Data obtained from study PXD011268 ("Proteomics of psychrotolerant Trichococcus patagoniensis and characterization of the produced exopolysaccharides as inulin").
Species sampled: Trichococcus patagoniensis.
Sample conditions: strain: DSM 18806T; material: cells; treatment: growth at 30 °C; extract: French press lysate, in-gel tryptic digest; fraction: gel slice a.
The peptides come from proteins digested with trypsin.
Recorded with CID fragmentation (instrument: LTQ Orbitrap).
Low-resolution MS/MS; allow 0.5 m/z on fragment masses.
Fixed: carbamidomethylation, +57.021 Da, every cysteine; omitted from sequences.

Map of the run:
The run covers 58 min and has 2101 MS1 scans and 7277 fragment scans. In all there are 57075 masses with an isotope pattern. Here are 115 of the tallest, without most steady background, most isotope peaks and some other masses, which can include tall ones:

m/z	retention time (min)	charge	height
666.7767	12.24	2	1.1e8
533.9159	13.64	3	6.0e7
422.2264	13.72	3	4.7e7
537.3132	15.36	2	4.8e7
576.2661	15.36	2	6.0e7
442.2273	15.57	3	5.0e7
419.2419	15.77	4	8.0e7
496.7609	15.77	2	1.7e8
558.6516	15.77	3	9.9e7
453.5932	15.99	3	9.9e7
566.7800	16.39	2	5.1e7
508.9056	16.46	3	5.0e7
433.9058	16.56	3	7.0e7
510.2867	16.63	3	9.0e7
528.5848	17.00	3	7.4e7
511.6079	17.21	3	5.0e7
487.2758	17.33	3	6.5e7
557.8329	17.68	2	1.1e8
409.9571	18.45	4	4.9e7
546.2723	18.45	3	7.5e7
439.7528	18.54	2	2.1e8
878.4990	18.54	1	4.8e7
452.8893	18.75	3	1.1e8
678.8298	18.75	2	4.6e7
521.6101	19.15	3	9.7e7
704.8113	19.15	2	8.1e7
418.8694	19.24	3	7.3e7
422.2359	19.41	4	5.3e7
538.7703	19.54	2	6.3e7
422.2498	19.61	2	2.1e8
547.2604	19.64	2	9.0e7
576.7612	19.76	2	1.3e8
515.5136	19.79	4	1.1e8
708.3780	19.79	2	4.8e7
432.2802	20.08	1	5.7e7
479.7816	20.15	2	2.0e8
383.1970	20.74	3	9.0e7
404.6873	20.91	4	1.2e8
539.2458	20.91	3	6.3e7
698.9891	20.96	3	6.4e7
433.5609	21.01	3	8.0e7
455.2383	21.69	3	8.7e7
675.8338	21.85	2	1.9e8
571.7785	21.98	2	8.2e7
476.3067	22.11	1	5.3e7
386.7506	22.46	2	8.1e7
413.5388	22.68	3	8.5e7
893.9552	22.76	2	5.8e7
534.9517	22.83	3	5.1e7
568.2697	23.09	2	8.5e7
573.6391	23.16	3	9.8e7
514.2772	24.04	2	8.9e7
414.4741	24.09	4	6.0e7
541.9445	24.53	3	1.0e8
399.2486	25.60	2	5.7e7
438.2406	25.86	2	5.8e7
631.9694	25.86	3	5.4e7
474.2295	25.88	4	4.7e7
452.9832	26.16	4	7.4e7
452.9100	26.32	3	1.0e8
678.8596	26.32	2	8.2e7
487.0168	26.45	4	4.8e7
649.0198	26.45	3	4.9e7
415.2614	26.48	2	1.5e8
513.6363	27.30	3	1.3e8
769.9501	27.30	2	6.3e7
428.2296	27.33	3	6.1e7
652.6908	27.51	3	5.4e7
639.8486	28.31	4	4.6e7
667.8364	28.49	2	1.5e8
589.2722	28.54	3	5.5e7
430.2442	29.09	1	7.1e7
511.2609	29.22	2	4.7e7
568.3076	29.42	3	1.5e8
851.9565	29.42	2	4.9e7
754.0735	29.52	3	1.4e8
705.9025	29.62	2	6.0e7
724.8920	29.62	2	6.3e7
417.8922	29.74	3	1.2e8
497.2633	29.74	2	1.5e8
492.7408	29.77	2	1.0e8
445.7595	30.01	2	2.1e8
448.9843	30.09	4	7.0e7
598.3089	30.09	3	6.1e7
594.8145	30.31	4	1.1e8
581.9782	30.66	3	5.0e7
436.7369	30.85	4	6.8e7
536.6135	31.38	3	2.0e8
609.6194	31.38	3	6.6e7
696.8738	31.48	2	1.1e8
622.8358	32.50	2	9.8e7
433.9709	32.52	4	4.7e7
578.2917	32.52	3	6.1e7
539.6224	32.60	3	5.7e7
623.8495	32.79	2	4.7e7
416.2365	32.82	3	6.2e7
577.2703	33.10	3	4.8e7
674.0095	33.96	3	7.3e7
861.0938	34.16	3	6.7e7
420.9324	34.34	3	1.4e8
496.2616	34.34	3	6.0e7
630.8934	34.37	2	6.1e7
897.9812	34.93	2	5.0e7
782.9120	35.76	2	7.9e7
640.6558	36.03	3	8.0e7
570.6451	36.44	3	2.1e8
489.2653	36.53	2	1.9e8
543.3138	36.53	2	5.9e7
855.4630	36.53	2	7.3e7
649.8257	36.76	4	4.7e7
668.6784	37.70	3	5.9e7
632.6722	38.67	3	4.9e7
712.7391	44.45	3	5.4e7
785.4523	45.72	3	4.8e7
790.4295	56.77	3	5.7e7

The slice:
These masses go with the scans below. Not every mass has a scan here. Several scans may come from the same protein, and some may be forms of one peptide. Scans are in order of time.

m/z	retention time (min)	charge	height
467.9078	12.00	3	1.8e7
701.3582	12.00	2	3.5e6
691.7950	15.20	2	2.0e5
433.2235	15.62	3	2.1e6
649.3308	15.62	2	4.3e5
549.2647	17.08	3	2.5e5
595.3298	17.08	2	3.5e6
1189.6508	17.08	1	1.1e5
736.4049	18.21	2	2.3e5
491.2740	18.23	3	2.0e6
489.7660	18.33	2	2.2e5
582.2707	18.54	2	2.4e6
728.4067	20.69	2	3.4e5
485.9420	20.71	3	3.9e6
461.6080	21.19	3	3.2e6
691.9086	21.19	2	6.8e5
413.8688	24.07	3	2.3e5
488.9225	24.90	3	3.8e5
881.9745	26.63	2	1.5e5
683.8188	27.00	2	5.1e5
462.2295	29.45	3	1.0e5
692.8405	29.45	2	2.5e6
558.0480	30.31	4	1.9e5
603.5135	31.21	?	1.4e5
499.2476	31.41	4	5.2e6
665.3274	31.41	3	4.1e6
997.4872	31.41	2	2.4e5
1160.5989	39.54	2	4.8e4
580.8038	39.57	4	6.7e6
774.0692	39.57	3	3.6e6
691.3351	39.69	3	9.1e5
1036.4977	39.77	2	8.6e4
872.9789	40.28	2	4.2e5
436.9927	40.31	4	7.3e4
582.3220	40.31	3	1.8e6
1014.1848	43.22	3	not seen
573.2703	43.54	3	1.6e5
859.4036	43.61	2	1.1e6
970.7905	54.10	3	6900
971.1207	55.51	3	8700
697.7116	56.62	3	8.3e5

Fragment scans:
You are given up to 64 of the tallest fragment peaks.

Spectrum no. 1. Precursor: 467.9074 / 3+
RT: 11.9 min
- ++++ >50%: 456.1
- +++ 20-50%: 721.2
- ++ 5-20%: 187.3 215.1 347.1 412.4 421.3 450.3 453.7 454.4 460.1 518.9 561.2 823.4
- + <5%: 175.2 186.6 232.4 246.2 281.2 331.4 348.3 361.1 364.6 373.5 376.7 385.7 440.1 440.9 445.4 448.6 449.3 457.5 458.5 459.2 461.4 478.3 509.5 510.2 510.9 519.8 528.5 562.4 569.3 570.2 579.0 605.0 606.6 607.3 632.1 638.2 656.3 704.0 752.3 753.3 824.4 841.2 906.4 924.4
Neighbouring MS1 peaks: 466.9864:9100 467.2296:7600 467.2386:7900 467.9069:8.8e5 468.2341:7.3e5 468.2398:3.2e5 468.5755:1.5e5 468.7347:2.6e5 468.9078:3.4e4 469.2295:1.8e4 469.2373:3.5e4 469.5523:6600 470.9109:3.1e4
Call: EGRPSENATLTAR [very strong, 99%]
Identified fragments: 281.2 is y5^2, 347.1 is y3, 376.7 is b7-H2O^2, 412.4 is b8-H2O^2, 421.3 is b8^2, 440.1 is b4, 460.1 is y4, 510.2 is b5-NH3, 561.2 is y5, 562.4 is y5+i, 638.2 is b6-H2O, 752.3 is b7-H2O, 753.3 is b7-H2O+i, 924.4 is b9-H2O

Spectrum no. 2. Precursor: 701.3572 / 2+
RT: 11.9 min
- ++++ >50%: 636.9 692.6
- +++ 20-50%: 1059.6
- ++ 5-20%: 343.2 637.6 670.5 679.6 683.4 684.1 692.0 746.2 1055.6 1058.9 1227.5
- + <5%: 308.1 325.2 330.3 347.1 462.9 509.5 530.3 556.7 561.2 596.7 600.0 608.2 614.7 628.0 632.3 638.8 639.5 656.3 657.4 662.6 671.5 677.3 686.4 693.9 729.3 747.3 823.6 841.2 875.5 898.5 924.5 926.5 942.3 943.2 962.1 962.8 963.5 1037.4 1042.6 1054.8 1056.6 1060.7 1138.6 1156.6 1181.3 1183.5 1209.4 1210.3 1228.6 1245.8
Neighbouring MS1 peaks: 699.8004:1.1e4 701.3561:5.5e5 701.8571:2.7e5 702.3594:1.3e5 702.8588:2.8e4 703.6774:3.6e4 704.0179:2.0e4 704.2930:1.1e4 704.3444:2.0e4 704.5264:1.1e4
Call: EGRPSENATLTAR [very strong, 99%]
Identified fragments: 330.3 is y3-NH3, 343.2 is b3, 530.3 is y10^2, 561.2 is y5, 632.3 is y6, 636.9 is y12^2, 656.3 is b6, 657.4 is b6+i, 692.6 is precursor-H2O^2, 746.2 is y7, 747.3 is y7+i, 841.2 is b8, 875.5 is y8, 924.5 is b9-H2O, 942.3 is b9, 943.2 is b9+i, 1055.6 is b10, 1056.6 is b10+i, 1059.6 is y10, 1060.7 is y10+i, 1156.6 is b11, 1227.5 is b12, 1228.6 is b12+i

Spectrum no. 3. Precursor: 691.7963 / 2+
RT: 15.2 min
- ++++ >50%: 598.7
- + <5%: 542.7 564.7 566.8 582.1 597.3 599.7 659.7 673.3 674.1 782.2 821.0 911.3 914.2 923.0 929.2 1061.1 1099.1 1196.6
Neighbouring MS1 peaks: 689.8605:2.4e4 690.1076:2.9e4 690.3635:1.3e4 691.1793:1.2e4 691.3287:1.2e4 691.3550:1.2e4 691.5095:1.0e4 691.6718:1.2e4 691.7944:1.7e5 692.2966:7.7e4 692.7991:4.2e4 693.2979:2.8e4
Call: SVPGMENAQM(ox)M(ox)R [very strong, 99%]
Identified fragments: 598.7 is y10^2, 911.3 is y7

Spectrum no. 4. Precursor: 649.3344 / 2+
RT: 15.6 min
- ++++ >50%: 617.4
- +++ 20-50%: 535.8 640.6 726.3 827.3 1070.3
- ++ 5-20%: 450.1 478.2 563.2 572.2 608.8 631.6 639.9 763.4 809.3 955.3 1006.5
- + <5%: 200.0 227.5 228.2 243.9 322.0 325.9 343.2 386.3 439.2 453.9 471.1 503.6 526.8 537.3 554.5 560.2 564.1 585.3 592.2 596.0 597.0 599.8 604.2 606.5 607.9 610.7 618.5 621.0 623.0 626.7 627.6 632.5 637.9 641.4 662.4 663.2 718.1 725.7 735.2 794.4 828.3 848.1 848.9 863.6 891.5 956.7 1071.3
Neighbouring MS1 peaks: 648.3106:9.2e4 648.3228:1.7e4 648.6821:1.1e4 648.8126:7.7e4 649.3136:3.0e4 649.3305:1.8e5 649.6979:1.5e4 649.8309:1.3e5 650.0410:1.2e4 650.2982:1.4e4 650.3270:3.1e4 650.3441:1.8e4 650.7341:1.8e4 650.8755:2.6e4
Call: NIDKTYIQM(ox)R [very strong, 99%]
Identified fragments: 200.0 is a2, 343.2 is b3, 450.1 is y3, 471.1 is b4, 478.2 is y7^2, 535.8 is y8^2, 563.2 is y4, 564.1 is y4+i, 572.2 is b5, 592.2 is y9^2, 640.6 is precursor-H2O^2, 718.1 is b6-NH3, 726.3 is y5, 735.2 is b6, 809.3 is y6-H2O, 827.3 is y6, 828.3 is y6+i, 955.3 is y7, 1070.3 is y8, 1071.3 is y8+i

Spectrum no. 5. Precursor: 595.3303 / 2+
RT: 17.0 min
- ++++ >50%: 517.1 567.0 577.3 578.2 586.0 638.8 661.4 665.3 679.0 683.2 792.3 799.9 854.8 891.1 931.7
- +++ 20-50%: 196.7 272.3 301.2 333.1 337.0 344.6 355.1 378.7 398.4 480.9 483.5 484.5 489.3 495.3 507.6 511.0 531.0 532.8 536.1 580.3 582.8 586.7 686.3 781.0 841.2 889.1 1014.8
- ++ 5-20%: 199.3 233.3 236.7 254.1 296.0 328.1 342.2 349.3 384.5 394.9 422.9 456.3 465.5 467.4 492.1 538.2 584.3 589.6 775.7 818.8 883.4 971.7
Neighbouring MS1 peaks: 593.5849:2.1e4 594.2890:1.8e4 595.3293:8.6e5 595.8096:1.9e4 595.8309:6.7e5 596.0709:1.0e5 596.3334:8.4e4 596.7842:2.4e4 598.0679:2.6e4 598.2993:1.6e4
Call: AGAVVITAGTSSR [very strong, 99%]
Identified fragments: 511.0 is b6, 531.0 is y11^2, 586.0 is precursor-H2O^2, 679.0 is y7, 683.2 is b8, 792.3 is y8, 841.2 is b10, 891.1 is y9

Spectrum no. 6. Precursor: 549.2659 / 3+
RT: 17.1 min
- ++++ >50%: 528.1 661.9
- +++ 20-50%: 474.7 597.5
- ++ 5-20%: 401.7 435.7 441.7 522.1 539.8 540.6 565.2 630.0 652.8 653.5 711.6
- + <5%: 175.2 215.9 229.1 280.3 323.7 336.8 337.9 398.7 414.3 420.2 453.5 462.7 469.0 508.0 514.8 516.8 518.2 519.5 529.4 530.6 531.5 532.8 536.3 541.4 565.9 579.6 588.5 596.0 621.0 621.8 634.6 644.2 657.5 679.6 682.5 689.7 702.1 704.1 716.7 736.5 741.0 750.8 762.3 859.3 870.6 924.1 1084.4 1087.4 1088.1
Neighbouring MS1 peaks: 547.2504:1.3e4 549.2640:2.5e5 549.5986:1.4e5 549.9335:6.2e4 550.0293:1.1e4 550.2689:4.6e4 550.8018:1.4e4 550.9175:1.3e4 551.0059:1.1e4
Call: (pyro)-QIVEDM(ox)EKDEVRR [very strong, 99%]
Identified fragments: 280.3 is y4^2, 401.7 is y6^2, 435.7 is y10-H2O^3, 441.7 is y10^3, 474.7 is y11^3, 539.8 is y8^2, 597.5 is y9^2, 652.8 is y10-H2O^2, 661.9 is y10^2, 711.6 is y11^2, 736.5 is b12^2

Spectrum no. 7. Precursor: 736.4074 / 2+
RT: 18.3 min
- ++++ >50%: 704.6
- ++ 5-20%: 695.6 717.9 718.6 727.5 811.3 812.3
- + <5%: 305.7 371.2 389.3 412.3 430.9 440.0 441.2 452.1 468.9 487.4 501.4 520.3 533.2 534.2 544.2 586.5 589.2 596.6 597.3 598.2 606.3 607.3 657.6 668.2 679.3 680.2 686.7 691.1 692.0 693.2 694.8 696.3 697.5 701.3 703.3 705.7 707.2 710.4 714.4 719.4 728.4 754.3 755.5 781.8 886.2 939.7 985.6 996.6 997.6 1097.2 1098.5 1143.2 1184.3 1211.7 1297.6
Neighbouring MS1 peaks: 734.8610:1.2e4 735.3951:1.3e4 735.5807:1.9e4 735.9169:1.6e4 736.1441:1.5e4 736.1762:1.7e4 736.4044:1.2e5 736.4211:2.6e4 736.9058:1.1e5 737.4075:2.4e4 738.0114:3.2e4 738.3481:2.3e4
Call: M(ox)LNTGKGPAVQALR [very strong, 99%]
Identified fragments: 487.4 is y4, 586.5 is y5, 606.3 is y12^2, 701.3 is b7-NH3, 718.6 is b7, 719.4 is b7+i, 727.5 is precursor-H2O^2, 754.3 is y7, 755.5 is y7+i, 811.3 is y8, 812.3 is y8+i, 939.7 is y9, 985.6 is b10, 996.6 is y10, 997.6 is y10+i

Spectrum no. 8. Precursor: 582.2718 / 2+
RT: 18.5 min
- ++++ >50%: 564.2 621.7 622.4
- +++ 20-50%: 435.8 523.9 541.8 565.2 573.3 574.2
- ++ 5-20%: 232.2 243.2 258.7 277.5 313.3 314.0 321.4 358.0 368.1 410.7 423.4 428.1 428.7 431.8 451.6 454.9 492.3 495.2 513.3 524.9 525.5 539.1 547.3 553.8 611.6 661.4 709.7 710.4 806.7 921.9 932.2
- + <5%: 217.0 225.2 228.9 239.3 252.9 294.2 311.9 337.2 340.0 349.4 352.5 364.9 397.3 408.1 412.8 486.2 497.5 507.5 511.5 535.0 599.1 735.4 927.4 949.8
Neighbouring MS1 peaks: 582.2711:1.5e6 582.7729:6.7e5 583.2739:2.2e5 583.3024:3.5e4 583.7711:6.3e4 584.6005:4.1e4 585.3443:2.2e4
Call: EIDALGGEM(ox)GR [very strong, 98%]
Identified fragments: 225.2 is b2-H2O, 232.2 is y2, 243.2 is b2, 547.3 is y5-H2O, 573.3 is precursor-H2O^2, 622.4 is y6, 735.4 is y7, 806.7 is y8

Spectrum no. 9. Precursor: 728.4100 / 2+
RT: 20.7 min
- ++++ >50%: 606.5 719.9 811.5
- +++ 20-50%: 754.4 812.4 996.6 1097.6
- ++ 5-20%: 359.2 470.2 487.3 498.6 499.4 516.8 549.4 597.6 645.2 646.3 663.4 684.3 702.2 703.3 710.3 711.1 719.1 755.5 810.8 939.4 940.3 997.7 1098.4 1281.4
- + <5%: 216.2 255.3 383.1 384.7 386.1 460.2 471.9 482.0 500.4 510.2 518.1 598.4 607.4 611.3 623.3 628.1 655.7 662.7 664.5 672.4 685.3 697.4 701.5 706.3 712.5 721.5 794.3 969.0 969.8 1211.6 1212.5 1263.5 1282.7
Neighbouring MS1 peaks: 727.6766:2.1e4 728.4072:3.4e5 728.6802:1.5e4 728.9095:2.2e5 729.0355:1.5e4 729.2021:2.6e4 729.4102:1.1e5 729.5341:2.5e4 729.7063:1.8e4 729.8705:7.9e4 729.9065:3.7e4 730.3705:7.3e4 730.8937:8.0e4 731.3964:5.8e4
Relative to scan 7, the neutral mass is about 15.99 Da lighter. Recurring here: scan 7's y4, y7, y8, y9, y10 and y12^2. Shifted by that mass: scan 7's b7 to 702.2.
Call: MLNTGKGPAVQALR [very strong, 99%]
Identified fragments: 460.2 is b4, 487.3 is y4, 549.4 is y11^2 or b11^2, 597.6 is y12-H2O^2, 606.5 is y12^2, 628.1 is b6-NH3, 645.2 is b6, 646.3 is b6+i, 684.3 is b7-H2O, 702.2 is b7, 703.3 is b7+i, 719.1 is precursor-H2O^2, 754.4 is y7, 755.5 is y7+i, 794.3 is y8-NH3, 811.5 is y8, 812.4 is y8+i, 939.4 is y9, 940.3 is y9+i, 996.6 is y10, 997.7 is y10+i, 1097.6 is y11 or b11, 1211.6 is y12, 1263.5 is b13-H2O

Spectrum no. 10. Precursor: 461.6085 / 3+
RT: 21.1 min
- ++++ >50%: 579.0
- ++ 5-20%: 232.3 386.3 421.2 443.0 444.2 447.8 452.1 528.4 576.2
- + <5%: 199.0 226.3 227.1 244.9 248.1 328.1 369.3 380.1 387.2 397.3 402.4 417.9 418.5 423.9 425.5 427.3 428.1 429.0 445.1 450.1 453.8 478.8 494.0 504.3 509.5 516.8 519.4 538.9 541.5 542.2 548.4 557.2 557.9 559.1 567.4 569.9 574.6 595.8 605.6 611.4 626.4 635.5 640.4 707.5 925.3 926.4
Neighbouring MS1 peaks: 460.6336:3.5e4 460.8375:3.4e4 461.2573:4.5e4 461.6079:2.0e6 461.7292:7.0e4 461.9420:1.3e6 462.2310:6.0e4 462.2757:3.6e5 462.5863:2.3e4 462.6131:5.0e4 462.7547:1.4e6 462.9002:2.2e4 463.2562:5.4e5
Call: LITVDKIRPDGR [very strong, 99%]
Identified fragments: 227.1 is b2, 232.3 is y2, 421.2 is y7^2, 427.3 is b4, 478.8 is y8^2, 528.4 is y9^2, 567.4 is b10-H2O^2, 569.9 is y10-H2O^2, 579.0 is y10^2, 635.5 is y11^2

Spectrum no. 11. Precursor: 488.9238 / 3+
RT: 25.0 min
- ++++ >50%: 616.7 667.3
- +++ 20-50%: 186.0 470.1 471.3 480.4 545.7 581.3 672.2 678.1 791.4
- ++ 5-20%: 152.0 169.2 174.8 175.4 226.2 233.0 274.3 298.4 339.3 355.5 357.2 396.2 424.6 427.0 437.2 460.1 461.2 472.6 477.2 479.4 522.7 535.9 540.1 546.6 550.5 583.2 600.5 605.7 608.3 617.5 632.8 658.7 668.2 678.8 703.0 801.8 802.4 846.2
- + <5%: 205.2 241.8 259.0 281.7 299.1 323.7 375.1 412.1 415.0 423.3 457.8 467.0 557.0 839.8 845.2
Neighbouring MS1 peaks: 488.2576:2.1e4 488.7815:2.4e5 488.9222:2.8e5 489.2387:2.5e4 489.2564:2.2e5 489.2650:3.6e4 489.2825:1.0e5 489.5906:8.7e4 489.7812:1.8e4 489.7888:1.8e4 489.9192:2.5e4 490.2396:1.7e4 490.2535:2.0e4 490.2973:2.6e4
Call: MTAAIMTEEKLAR [moderate, 65%]
Identified fragments: 205.2 is a2, 233.0 is b2, 357.2 is b4-H2O, 375.1 is b4, 470.1 is b5-H2O, 545.7 is y9^2, 581.3 is y10^2, 616.7 is y11^2, 667.3 is y12^2

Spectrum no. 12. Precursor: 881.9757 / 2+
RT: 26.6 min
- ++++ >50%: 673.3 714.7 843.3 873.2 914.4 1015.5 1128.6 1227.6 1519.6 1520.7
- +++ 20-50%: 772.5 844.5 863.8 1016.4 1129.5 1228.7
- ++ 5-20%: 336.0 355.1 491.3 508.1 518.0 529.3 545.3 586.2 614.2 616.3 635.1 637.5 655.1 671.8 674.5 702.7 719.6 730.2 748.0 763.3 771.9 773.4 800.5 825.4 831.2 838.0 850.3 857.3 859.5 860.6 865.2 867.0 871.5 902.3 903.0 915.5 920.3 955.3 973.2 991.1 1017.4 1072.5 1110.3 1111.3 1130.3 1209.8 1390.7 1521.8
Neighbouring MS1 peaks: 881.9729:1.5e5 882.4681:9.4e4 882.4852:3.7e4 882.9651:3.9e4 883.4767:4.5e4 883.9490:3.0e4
Call: YGDTVVLTAAVGSREPK [very strong, 99%]
Identified fragments: 336.0 is b3, 355.1 is y3-H2O, 529.3 is y4, 614.2 is y12^2, 616.3 is y5, 673.3 is y6, 674.5 is y6+i, 714.7 is y14^2, 730.2 is b7-H2O, 771.9 is y15^2, 772.5 is y7, 773.4 is y7+i, 800.5 is y16^2, 825.4 is y8-H2O, 843.3 is y8, 844.5 is y8+i, 873.2 is precursor-H2O^2, 914.4 is y9, 915.5 is y9+i, 920.3 is b9, 1015.5 is y10, 1016.4 is y10+i, 1072.5 is b11-H2O, 1128.6 is y11, 1209.8 is y12-H2O, 1227.6 is y12, 1228.7 is y12+i, 1390.7 is b14

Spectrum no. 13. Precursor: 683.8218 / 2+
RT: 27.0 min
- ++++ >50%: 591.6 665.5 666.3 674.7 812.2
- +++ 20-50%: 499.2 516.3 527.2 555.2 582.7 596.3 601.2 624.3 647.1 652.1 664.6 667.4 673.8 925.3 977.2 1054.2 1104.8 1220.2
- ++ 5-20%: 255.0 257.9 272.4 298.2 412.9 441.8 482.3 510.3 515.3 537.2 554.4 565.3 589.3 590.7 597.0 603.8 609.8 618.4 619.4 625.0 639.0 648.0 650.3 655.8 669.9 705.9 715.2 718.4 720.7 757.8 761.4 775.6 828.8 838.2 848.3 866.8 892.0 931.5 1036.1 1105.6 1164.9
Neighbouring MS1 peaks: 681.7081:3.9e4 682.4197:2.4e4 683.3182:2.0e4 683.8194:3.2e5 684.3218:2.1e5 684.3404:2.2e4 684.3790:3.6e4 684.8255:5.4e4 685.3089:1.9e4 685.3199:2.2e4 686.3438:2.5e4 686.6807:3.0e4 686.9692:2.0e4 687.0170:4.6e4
Call: AIQELCDFQDK [very strong, 99%]
Identified fragments: 537.2 is y4, 555.2 is b5, 591.6 is y9^2, 652.1 is y5, 674.7 is precursor-H2O^2, 715.2 is b6, 812.2 is y6, 925.3 is y7, 977.2 is b8, 1054.2 is y8, 1220.2 is b10

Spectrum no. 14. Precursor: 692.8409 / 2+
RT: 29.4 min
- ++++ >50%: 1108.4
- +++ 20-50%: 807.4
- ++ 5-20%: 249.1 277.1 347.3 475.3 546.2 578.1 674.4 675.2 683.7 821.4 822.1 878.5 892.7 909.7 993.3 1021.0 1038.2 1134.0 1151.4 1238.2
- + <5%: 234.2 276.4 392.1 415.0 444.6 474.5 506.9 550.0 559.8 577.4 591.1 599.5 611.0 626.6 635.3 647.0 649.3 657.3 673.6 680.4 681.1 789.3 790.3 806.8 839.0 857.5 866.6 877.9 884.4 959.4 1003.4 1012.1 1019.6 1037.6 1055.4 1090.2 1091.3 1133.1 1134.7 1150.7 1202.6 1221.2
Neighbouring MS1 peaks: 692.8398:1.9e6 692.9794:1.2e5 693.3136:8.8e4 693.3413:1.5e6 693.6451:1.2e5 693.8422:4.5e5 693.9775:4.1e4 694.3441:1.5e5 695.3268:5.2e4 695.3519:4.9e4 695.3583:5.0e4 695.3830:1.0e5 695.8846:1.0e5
Call: YLDDANFAQISK [very strong, 99%]
Identified fragments: 234.2 is y2, 249.1 is a2, 277.1 is b2, 347.3 is y3 or y6^2, 392.1 is b3, 475.3 is y4, 506.9 is b4, 546.2 is y5, 550.0 is a5, 578.1 is b5, 675.2 is b6-NH3 or y6-H2O, 683.7 is precursor-H2O^2, 789.3 is y7-H2O, 790.3 is y7-NH3, 807.4 is y7, 821.4 is b7-H2O, 822.1 is b7-NH3, 878.5 is y8, 993.3 is y9, 1038.2 is b9, 1108.4 is y10, 1151.4 is b10, 1238.2 is b11

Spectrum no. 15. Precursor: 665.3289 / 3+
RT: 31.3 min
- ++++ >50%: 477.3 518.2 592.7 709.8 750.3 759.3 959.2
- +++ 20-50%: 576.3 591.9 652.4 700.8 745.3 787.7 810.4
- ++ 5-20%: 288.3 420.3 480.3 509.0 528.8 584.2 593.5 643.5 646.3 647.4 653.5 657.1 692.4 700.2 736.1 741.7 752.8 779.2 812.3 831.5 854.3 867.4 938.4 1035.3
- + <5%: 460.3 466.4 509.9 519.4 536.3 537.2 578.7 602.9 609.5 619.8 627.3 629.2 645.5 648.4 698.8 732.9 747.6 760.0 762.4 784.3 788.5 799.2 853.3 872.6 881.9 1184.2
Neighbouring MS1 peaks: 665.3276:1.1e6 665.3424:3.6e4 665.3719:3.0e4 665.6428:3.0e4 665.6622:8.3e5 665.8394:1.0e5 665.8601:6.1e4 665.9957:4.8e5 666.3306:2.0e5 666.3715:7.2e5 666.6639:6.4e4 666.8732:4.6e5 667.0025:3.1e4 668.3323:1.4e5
Call: FIHHYNFPQFSVGSTGR [very strong, 99%]
Identified fragments: 420.3 is y4, 460.3 is y5-NH3, 477.3 is y5, 480.3 is b7^2, 518.2 is y10^2, 528.8 is b8^2, 576.3 is y6, 584.2 is b9-H2O^2 or b9-NH3^2, 591.9 is y11^2, 592.7 is b9^2, 646.3 is y7-NH3, 700.8 is b11-H2O^2, 709.8 is b11^2, 750.3 is b12-H2O^2, 759.3 is b12^2, 787.7 is b13^2, 810.4 is y8, 812.3 is b6, 831.5 is b14^2, 867.4 is y15^2, 881.9 is b15^2, 938.4 is y9, 959.2 is b7

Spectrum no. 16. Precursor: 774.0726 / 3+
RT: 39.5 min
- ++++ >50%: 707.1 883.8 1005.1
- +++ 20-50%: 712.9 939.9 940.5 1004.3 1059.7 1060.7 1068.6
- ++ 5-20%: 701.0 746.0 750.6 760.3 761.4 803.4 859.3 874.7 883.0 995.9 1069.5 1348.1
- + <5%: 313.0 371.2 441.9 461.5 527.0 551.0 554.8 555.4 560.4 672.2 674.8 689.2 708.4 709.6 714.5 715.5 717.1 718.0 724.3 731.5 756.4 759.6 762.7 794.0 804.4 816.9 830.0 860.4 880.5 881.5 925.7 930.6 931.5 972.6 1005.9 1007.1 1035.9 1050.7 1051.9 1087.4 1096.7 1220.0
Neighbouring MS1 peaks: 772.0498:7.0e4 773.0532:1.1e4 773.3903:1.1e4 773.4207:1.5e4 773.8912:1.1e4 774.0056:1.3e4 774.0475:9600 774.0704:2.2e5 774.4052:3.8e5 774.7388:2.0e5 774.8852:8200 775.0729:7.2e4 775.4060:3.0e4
Call: AIQELCDFQDKIVAEVGKEK [very strong, 99%]
Identified fragments: 313.0 is b3, 441.9 is b4, 674.8 is b11^2, 689.2 is y6, 712.9 is y18^3, 731.5 is b12^2, 746.0 is y13^2, 760.3 is y7, 761.4 is y7+i, 803.4 is y14^2, 859.3 is y8, 860.4 is y8+i, 883.8 is y15^2, 939.9 is y16^2, 995.9 is y17-NH3^2 or y17-H2O^2, 1004.3 is y17^2, 1059.7 is y18-H2O^2 or y18-NH3^2, 1068.6 is y18^2

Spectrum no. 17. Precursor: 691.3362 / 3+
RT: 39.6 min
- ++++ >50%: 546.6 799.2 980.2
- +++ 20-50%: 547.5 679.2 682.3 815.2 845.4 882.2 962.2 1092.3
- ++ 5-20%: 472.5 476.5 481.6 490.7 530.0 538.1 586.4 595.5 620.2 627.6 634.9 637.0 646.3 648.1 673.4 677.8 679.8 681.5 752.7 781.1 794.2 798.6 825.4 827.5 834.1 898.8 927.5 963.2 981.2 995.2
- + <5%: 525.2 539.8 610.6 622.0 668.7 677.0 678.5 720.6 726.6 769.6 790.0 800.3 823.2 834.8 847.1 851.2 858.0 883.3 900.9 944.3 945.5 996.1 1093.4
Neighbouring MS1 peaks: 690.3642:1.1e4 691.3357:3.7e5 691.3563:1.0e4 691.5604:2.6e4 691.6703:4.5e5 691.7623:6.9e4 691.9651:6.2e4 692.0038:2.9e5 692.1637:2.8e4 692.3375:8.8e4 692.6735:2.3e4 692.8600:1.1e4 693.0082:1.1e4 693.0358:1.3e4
Call: EPKDTDFFPLTVNYEEK [very strong, 99%]
Identified fragments: 481.6 is b8-H2O^2, 490.7 is b8^2, 546.6 is y9^2, 595.5 is b10^2, 620.2 is y10^2, 646.3 is b11^2, 682.3 is y5, 752.7 is b13^2, 781.1 is y6, 815.2 is b7-H2O, 882.2 is y7, 883.3 is y7+i, 898.8 is b15^2, 962.2 is b8-H2O, 963.2 is b8-H2O+i, 980.2 is b8, 981.2 is b8+i, 995.2 is y8, 996.1 is y8+i, 1092.3 is y9, 1093.4 is y9+i

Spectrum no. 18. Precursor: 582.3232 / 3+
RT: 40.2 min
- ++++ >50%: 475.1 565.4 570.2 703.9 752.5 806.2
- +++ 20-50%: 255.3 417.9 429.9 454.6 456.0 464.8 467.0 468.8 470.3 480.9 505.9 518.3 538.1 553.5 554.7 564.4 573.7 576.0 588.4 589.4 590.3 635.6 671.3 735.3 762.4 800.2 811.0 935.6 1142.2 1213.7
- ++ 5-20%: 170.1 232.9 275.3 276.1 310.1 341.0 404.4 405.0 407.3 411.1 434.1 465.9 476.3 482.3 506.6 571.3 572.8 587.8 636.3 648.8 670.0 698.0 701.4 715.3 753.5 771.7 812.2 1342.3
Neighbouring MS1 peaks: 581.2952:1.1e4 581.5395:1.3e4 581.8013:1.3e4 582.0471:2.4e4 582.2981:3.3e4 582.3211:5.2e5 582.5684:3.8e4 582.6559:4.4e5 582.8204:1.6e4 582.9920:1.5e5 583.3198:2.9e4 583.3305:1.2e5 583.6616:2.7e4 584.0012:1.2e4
Call: LKPTEELQAFLAEQK [very strong, 99%]
Identified fragments: 170.1 is b3^2, 470.3 is b8^2, 475.1 is y4, 505.9 is b9^2, 570.2 is b10-H2O^2 or y5-H2O, 588.4 is y5 or y10^2, 635.6 is b11^2, 671.3 is b12^2, 703.9 is y12^2, 735.3 is y6, 752.5 is y13^2, 800.2 is b14^2, 806.2 is y7

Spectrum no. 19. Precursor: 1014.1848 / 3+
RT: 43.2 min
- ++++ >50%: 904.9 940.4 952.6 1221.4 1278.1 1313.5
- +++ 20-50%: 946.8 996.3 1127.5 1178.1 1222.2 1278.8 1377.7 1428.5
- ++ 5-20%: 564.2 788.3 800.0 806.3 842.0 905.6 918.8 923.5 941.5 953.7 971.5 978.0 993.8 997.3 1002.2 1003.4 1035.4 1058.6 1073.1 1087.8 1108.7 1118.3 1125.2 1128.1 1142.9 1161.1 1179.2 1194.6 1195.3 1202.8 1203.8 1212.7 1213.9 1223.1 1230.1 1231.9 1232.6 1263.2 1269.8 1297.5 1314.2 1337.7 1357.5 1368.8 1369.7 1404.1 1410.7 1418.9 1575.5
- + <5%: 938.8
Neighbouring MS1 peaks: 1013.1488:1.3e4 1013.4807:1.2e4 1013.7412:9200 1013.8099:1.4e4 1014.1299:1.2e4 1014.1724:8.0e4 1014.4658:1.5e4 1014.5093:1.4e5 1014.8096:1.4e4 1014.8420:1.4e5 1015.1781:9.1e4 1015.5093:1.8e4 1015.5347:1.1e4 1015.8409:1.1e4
Call: GQTQALSTCTLAPLGEHQIIDGLGMVDSK [very strong, 99%]
Identified fragments: 788.3 is y8-H2O, 800.0 is y15^2, 904.9 is y17^2, 940.4 is y18^2, 952.6 is y27^3, 1118.3 is b21^2, 1127.5 is y21^2, 1178.1 is y22^2, 1212.7 is y23-H2O^2, 1221.4 is y23^2, 1231.9 is b24^2, 1232.6 is b12, 1278.1 is y24^2, 1297.5 is b25^2, 1313.5 is y25^2, 1337.7 is b26-H2O^2, 1368.8 is y26-H2O^2, 1377.7 is y26^2, 1404.1 is b27^2, 1428.5 is y27^2

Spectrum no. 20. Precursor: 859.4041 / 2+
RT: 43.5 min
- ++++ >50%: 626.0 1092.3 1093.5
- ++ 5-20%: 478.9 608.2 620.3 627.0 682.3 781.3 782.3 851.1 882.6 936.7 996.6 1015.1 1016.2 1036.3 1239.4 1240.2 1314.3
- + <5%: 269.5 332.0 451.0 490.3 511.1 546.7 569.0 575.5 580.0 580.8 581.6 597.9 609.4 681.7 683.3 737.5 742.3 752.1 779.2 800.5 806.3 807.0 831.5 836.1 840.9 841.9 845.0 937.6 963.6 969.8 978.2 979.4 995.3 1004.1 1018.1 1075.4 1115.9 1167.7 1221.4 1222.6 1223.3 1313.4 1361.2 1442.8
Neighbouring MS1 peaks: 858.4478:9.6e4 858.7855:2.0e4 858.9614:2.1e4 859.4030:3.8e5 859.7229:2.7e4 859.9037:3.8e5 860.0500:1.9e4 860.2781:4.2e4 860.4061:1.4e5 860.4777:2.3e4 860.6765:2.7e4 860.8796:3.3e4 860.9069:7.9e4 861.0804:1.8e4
Relative to scan 17, the neutral mass is about 354.19 Da lighter. Shared peaks include that scan's y6, y8, y9, y9^2 and y10^2. Moved by the same mass: scan 17's b8 to 626.0 (b5 here).
Call: DTDFFPLTVNYEEK [very strong, 99%]
Identified fragments: 332.0 is b3, 451.0 is a4, 478.9 is b4, 546.7 is y9^2, 608.2 is b5-H2O, 620.3 is y10^2, 626.0 is b5, 627.0 is b5+i, 781.3 is y6, 782.3 is y6+i, 836.1 is b7, 978.2 is y8-NH3, 979.4 is y8-NH3+i, 995.3 is y8, 1036.3 is b9, 1075.4 is y9-NH3, 1092.3 is y9, 1093.5 is y9+i, 1221.4 is y10-H2O, 1239.4 is y10, 1240.2 is y10+i, 1313.4 is b11

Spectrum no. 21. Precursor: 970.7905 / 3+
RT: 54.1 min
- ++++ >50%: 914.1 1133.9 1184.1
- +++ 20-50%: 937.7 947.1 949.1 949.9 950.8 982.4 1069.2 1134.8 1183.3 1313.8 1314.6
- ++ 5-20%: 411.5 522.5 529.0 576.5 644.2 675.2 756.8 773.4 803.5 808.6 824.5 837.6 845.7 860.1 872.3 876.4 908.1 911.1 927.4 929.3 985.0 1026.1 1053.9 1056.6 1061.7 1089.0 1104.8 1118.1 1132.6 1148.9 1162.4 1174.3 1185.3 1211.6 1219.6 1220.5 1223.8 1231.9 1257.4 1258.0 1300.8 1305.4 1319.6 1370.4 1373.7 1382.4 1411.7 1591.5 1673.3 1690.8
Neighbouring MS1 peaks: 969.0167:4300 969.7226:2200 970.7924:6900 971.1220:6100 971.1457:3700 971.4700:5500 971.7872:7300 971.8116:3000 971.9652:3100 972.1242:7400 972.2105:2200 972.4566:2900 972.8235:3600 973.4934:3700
Call: VAINM(ox)VESSAAMVNEEDMLGALMFGHK [very strong, 99%]
Identified fragments: 644.2 is b6, 845.7 is y15^2, 860.1 is y8 or b8, 876.4 is y24^3, 911.1 is y16^2, 914.1 is y25^3, 929.3 is b9-H2O, 937.7 is y26^3 or y17-H2O^2, 947.1 is b9, 982.4 is y18^2, 1026.1 is y19^2 or b19^2, 1069.2 is y20^2, 1133.9 is y21^2, 1174.3 is y22-H2O^2, 1183.3 is y22^2, 1220.5 is b12, 1257.4 is y23^2, 1313.8 is y24^2 or b25^2, 1319.6 is b13, 1370.4 is y25^2, 1373.7 is b26-H2O^2 or b26-NH3^2, 1382.4 is b26^2, 1591.5 is y14, 1690.8 is y15

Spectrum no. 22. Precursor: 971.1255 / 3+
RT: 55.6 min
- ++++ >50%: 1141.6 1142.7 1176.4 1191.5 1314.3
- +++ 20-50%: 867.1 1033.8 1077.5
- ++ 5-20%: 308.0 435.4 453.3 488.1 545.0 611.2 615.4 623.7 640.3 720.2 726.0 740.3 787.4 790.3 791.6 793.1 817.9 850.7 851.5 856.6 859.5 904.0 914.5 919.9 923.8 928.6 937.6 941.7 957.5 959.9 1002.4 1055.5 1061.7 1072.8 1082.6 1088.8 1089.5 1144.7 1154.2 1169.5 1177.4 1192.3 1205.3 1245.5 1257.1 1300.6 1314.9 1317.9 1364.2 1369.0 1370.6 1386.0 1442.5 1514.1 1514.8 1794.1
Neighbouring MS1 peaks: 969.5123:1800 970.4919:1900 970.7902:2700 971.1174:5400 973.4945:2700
Call: VAINMVESSAAMVNEEDM(ox)LGALMFGHK selected as M+1 [very weak, 30%] or VAINMVESSAAMVNEEDMLGALM(ox)FGHK selected as M+1 [very weak, 30%] or VAINMVESSAAM(ox)VNEEDMLGALMFGHK selected as M+1 [very weak, 25%]
Positional isomers that this scan does not fully resolve.
Identified fragments for the first candidate: 488.1 is y4, 740.3 is b7-NH3, 914.5 is b9-NH3 or y25^3, 919.9 is y16^2, 1002.4 is b10, 1033.8 is y19^2, 1055.5 is b11-H2O, 1077.5 is y20^2, 1141.6 is y21^2, 1191.5 is y22^2, 1257.1 is y23^2, 1314.3 is y24^2 or b25^2, 1370.6 is y25^2

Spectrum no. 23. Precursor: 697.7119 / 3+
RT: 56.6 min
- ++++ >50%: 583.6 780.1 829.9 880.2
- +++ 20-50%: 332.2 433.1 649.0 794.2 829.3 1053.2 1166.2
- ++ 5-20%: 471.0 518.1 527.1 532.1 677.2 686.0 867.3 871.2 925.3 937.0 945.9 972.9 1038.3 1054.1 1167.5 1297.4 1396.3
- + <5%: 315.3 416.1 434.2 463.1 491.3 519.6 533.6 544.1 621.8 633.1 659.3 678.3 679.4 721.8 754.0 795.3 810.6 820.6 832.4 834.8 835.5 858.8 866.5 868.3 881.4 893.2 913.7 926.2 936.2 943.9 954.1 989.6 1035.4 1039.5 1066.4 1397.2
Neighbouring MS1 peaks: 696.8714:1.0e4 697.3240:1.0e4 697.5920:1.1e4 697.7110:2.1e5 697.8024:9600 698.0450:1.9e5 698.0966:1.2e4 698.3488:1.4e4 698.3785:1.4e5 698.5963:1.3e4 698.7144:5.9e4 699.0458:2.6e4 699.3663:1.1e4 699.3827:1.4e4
Call: ISGVNPADISVLMVYVTQGK [very strong, 99%]
Identified fragments: 332.2 is y3, 433.1 is y4, 434.2 is y4+i, 463.1 is y8^2, 471.0 is b5, 519.6 is y9^2, 527.1 is b11^2, 532.1 is y5, 583.6 is b12^2, 649.0 is b13^2, 677.2 is y6-H2O, 754.0 is b8, 780.1 is b15^2, 794.2 is y7, 795.3 is y7+i, 829.9 is b16^2, 867.3 is b9, 868.3 is b9+i, 871.2 is b17-H2O^2, 880.2 is b17^2, 925.3 is y8, 926.2 is y8+i, 937.0 is y18-H2O^2, 945.9 is y18^2, 972.9 is b19^2, 1035.4 is b11-H2O, 1038.3 is y9, 1039.5 is y9+i, 1053.2 is b11, 1054.1 is b11+i, 1166.2 is b12, 1297.4 is b13, 1396.3 is b14, 1397.2 is b14+i

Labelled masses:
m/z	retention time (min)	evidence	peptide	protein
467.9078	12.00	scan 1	EGRPSENATLTAR	pnp
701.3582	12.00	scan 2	EGRPSENATLTAR	pnp
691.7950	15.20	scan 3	SVPGMENAQM(ox)M(ox)R	mnmG
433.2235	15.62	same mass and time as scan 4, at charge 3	NIDKTYIQM(ox)R	mnmG
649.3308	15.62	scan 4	NIDKTYIQM(ox)R	mnmG
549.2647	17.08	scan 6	(pyro)-QIVEDM(ox)EKDEVRR	pnp
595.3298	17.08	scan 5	AGAVVITAGTSSR	mnmG
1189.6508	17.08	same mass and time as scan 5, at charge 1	AGAVVITAGTSSR	mnmG
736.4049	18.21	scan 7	M(ox)LNTGKGPAVQALR	mnmG
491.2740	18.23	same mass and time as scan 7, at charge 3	M(ox)LNTGKGPAVQALR	mnmG
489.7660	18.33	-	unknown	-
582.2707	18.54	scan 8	EIDALGGEM(ox)GR	mnmG
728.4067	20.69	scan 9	MLNTGKGPAVQALR	mnmG
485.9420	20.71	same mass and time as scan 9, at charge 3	MLNTGKGPAVQALR	mnmG
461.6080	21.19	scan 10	LITVDKIRPDGR	pnp
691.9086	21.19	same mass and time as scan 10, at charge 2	LITVDKIRPDGR	pnp
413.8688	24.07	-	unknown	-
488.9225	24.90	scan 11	MTAAIMTEEKLAR (uncertain)	pnp, if the peptide is right
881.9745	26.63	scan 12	YGDTVVLTAAVGSREPK	pnp
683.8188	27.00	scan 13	AIQELCDFQDK	pnp
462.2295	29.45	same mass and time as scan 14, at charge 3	YLDDANFAQISK	pnp
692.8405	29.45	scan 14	YLDDANFAQISK	pnp
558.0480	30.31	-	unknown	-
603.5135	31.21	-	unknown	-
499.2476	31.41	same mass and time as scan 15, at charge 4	FIHHYNFPQFSVGSTGR	pnp
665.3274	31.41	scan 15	FIHHYNFPQFSVGSTGR	pnp
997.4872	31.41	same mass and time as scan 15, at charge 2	FIHHYNFPQFSVGSTGR	pnp
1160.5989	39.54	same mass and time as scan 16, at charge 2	AIQELCDFQDKIVAEVGKEK	pnp
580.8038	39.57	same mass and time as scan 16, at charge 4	AIQELCDFQDKIVAEVGKEK	pnp
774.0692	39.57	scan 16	AIQELCDFQDKIVAEVGKEK	pnp
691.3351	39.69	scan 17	EPKDTDFFPLTVNYEEK	pnp
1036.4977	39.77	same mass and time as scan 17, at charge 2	EPKDTDFFPLTVNYEEK	pnp
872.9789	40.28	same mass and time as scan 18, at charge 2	LKPTEELQAFLAEQK	mnmG
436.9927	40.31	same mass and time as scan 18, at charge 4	LKPTEELQAFLAEQK	mnmG
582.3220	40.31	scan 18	LKPTEELQAFLAEQK	mnmG
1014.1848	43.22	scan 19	GQTQALSTCTLAPLGEHQIIDGLGMVDSK	pnp
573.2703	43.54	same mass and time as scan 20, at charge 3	DTDFFPLTVNYEEK	pnp
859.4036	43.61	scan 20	DTDFFPLTVNYEEK	pnp
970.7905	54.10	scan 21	VAINM(ox)VESSAAMVNEEDMLGALMFGHK	pnp
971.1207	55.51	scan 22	VAINMVESSAAMVNEEDM(ox)LGALMFGHK selected as M+1 (site uncertain)	pnp
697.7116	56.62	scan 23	ISGVNPADISVLMVYVTQGK	mnmG

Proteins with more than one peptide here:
- Scans 1, 2, 6, 10, 12, 13, 14, 15, 16, 17, 19, 20, 21 and 22: 12 peptides of Polyribonucleotide nucleotidyltransferase (pnp, A0A2T5IRH4). These scans cover residues 35-65, 80-92, 183-229, 284-295, 299-323, 350-378 and 380-396 of its 702 residues. Scan 11 may belong here too.
- Scans 3, 4, 5, 7, 8, 9, 18 and 23: 7 peptides of tRNA uridine 5-carboxymethylaminomethyl modification enzyme MnmG (mnmG, A0A2T5IIG2). These scans cover residues 64-98, 150-162, 330-341, 488-502 and 606-625 of its 631 residues.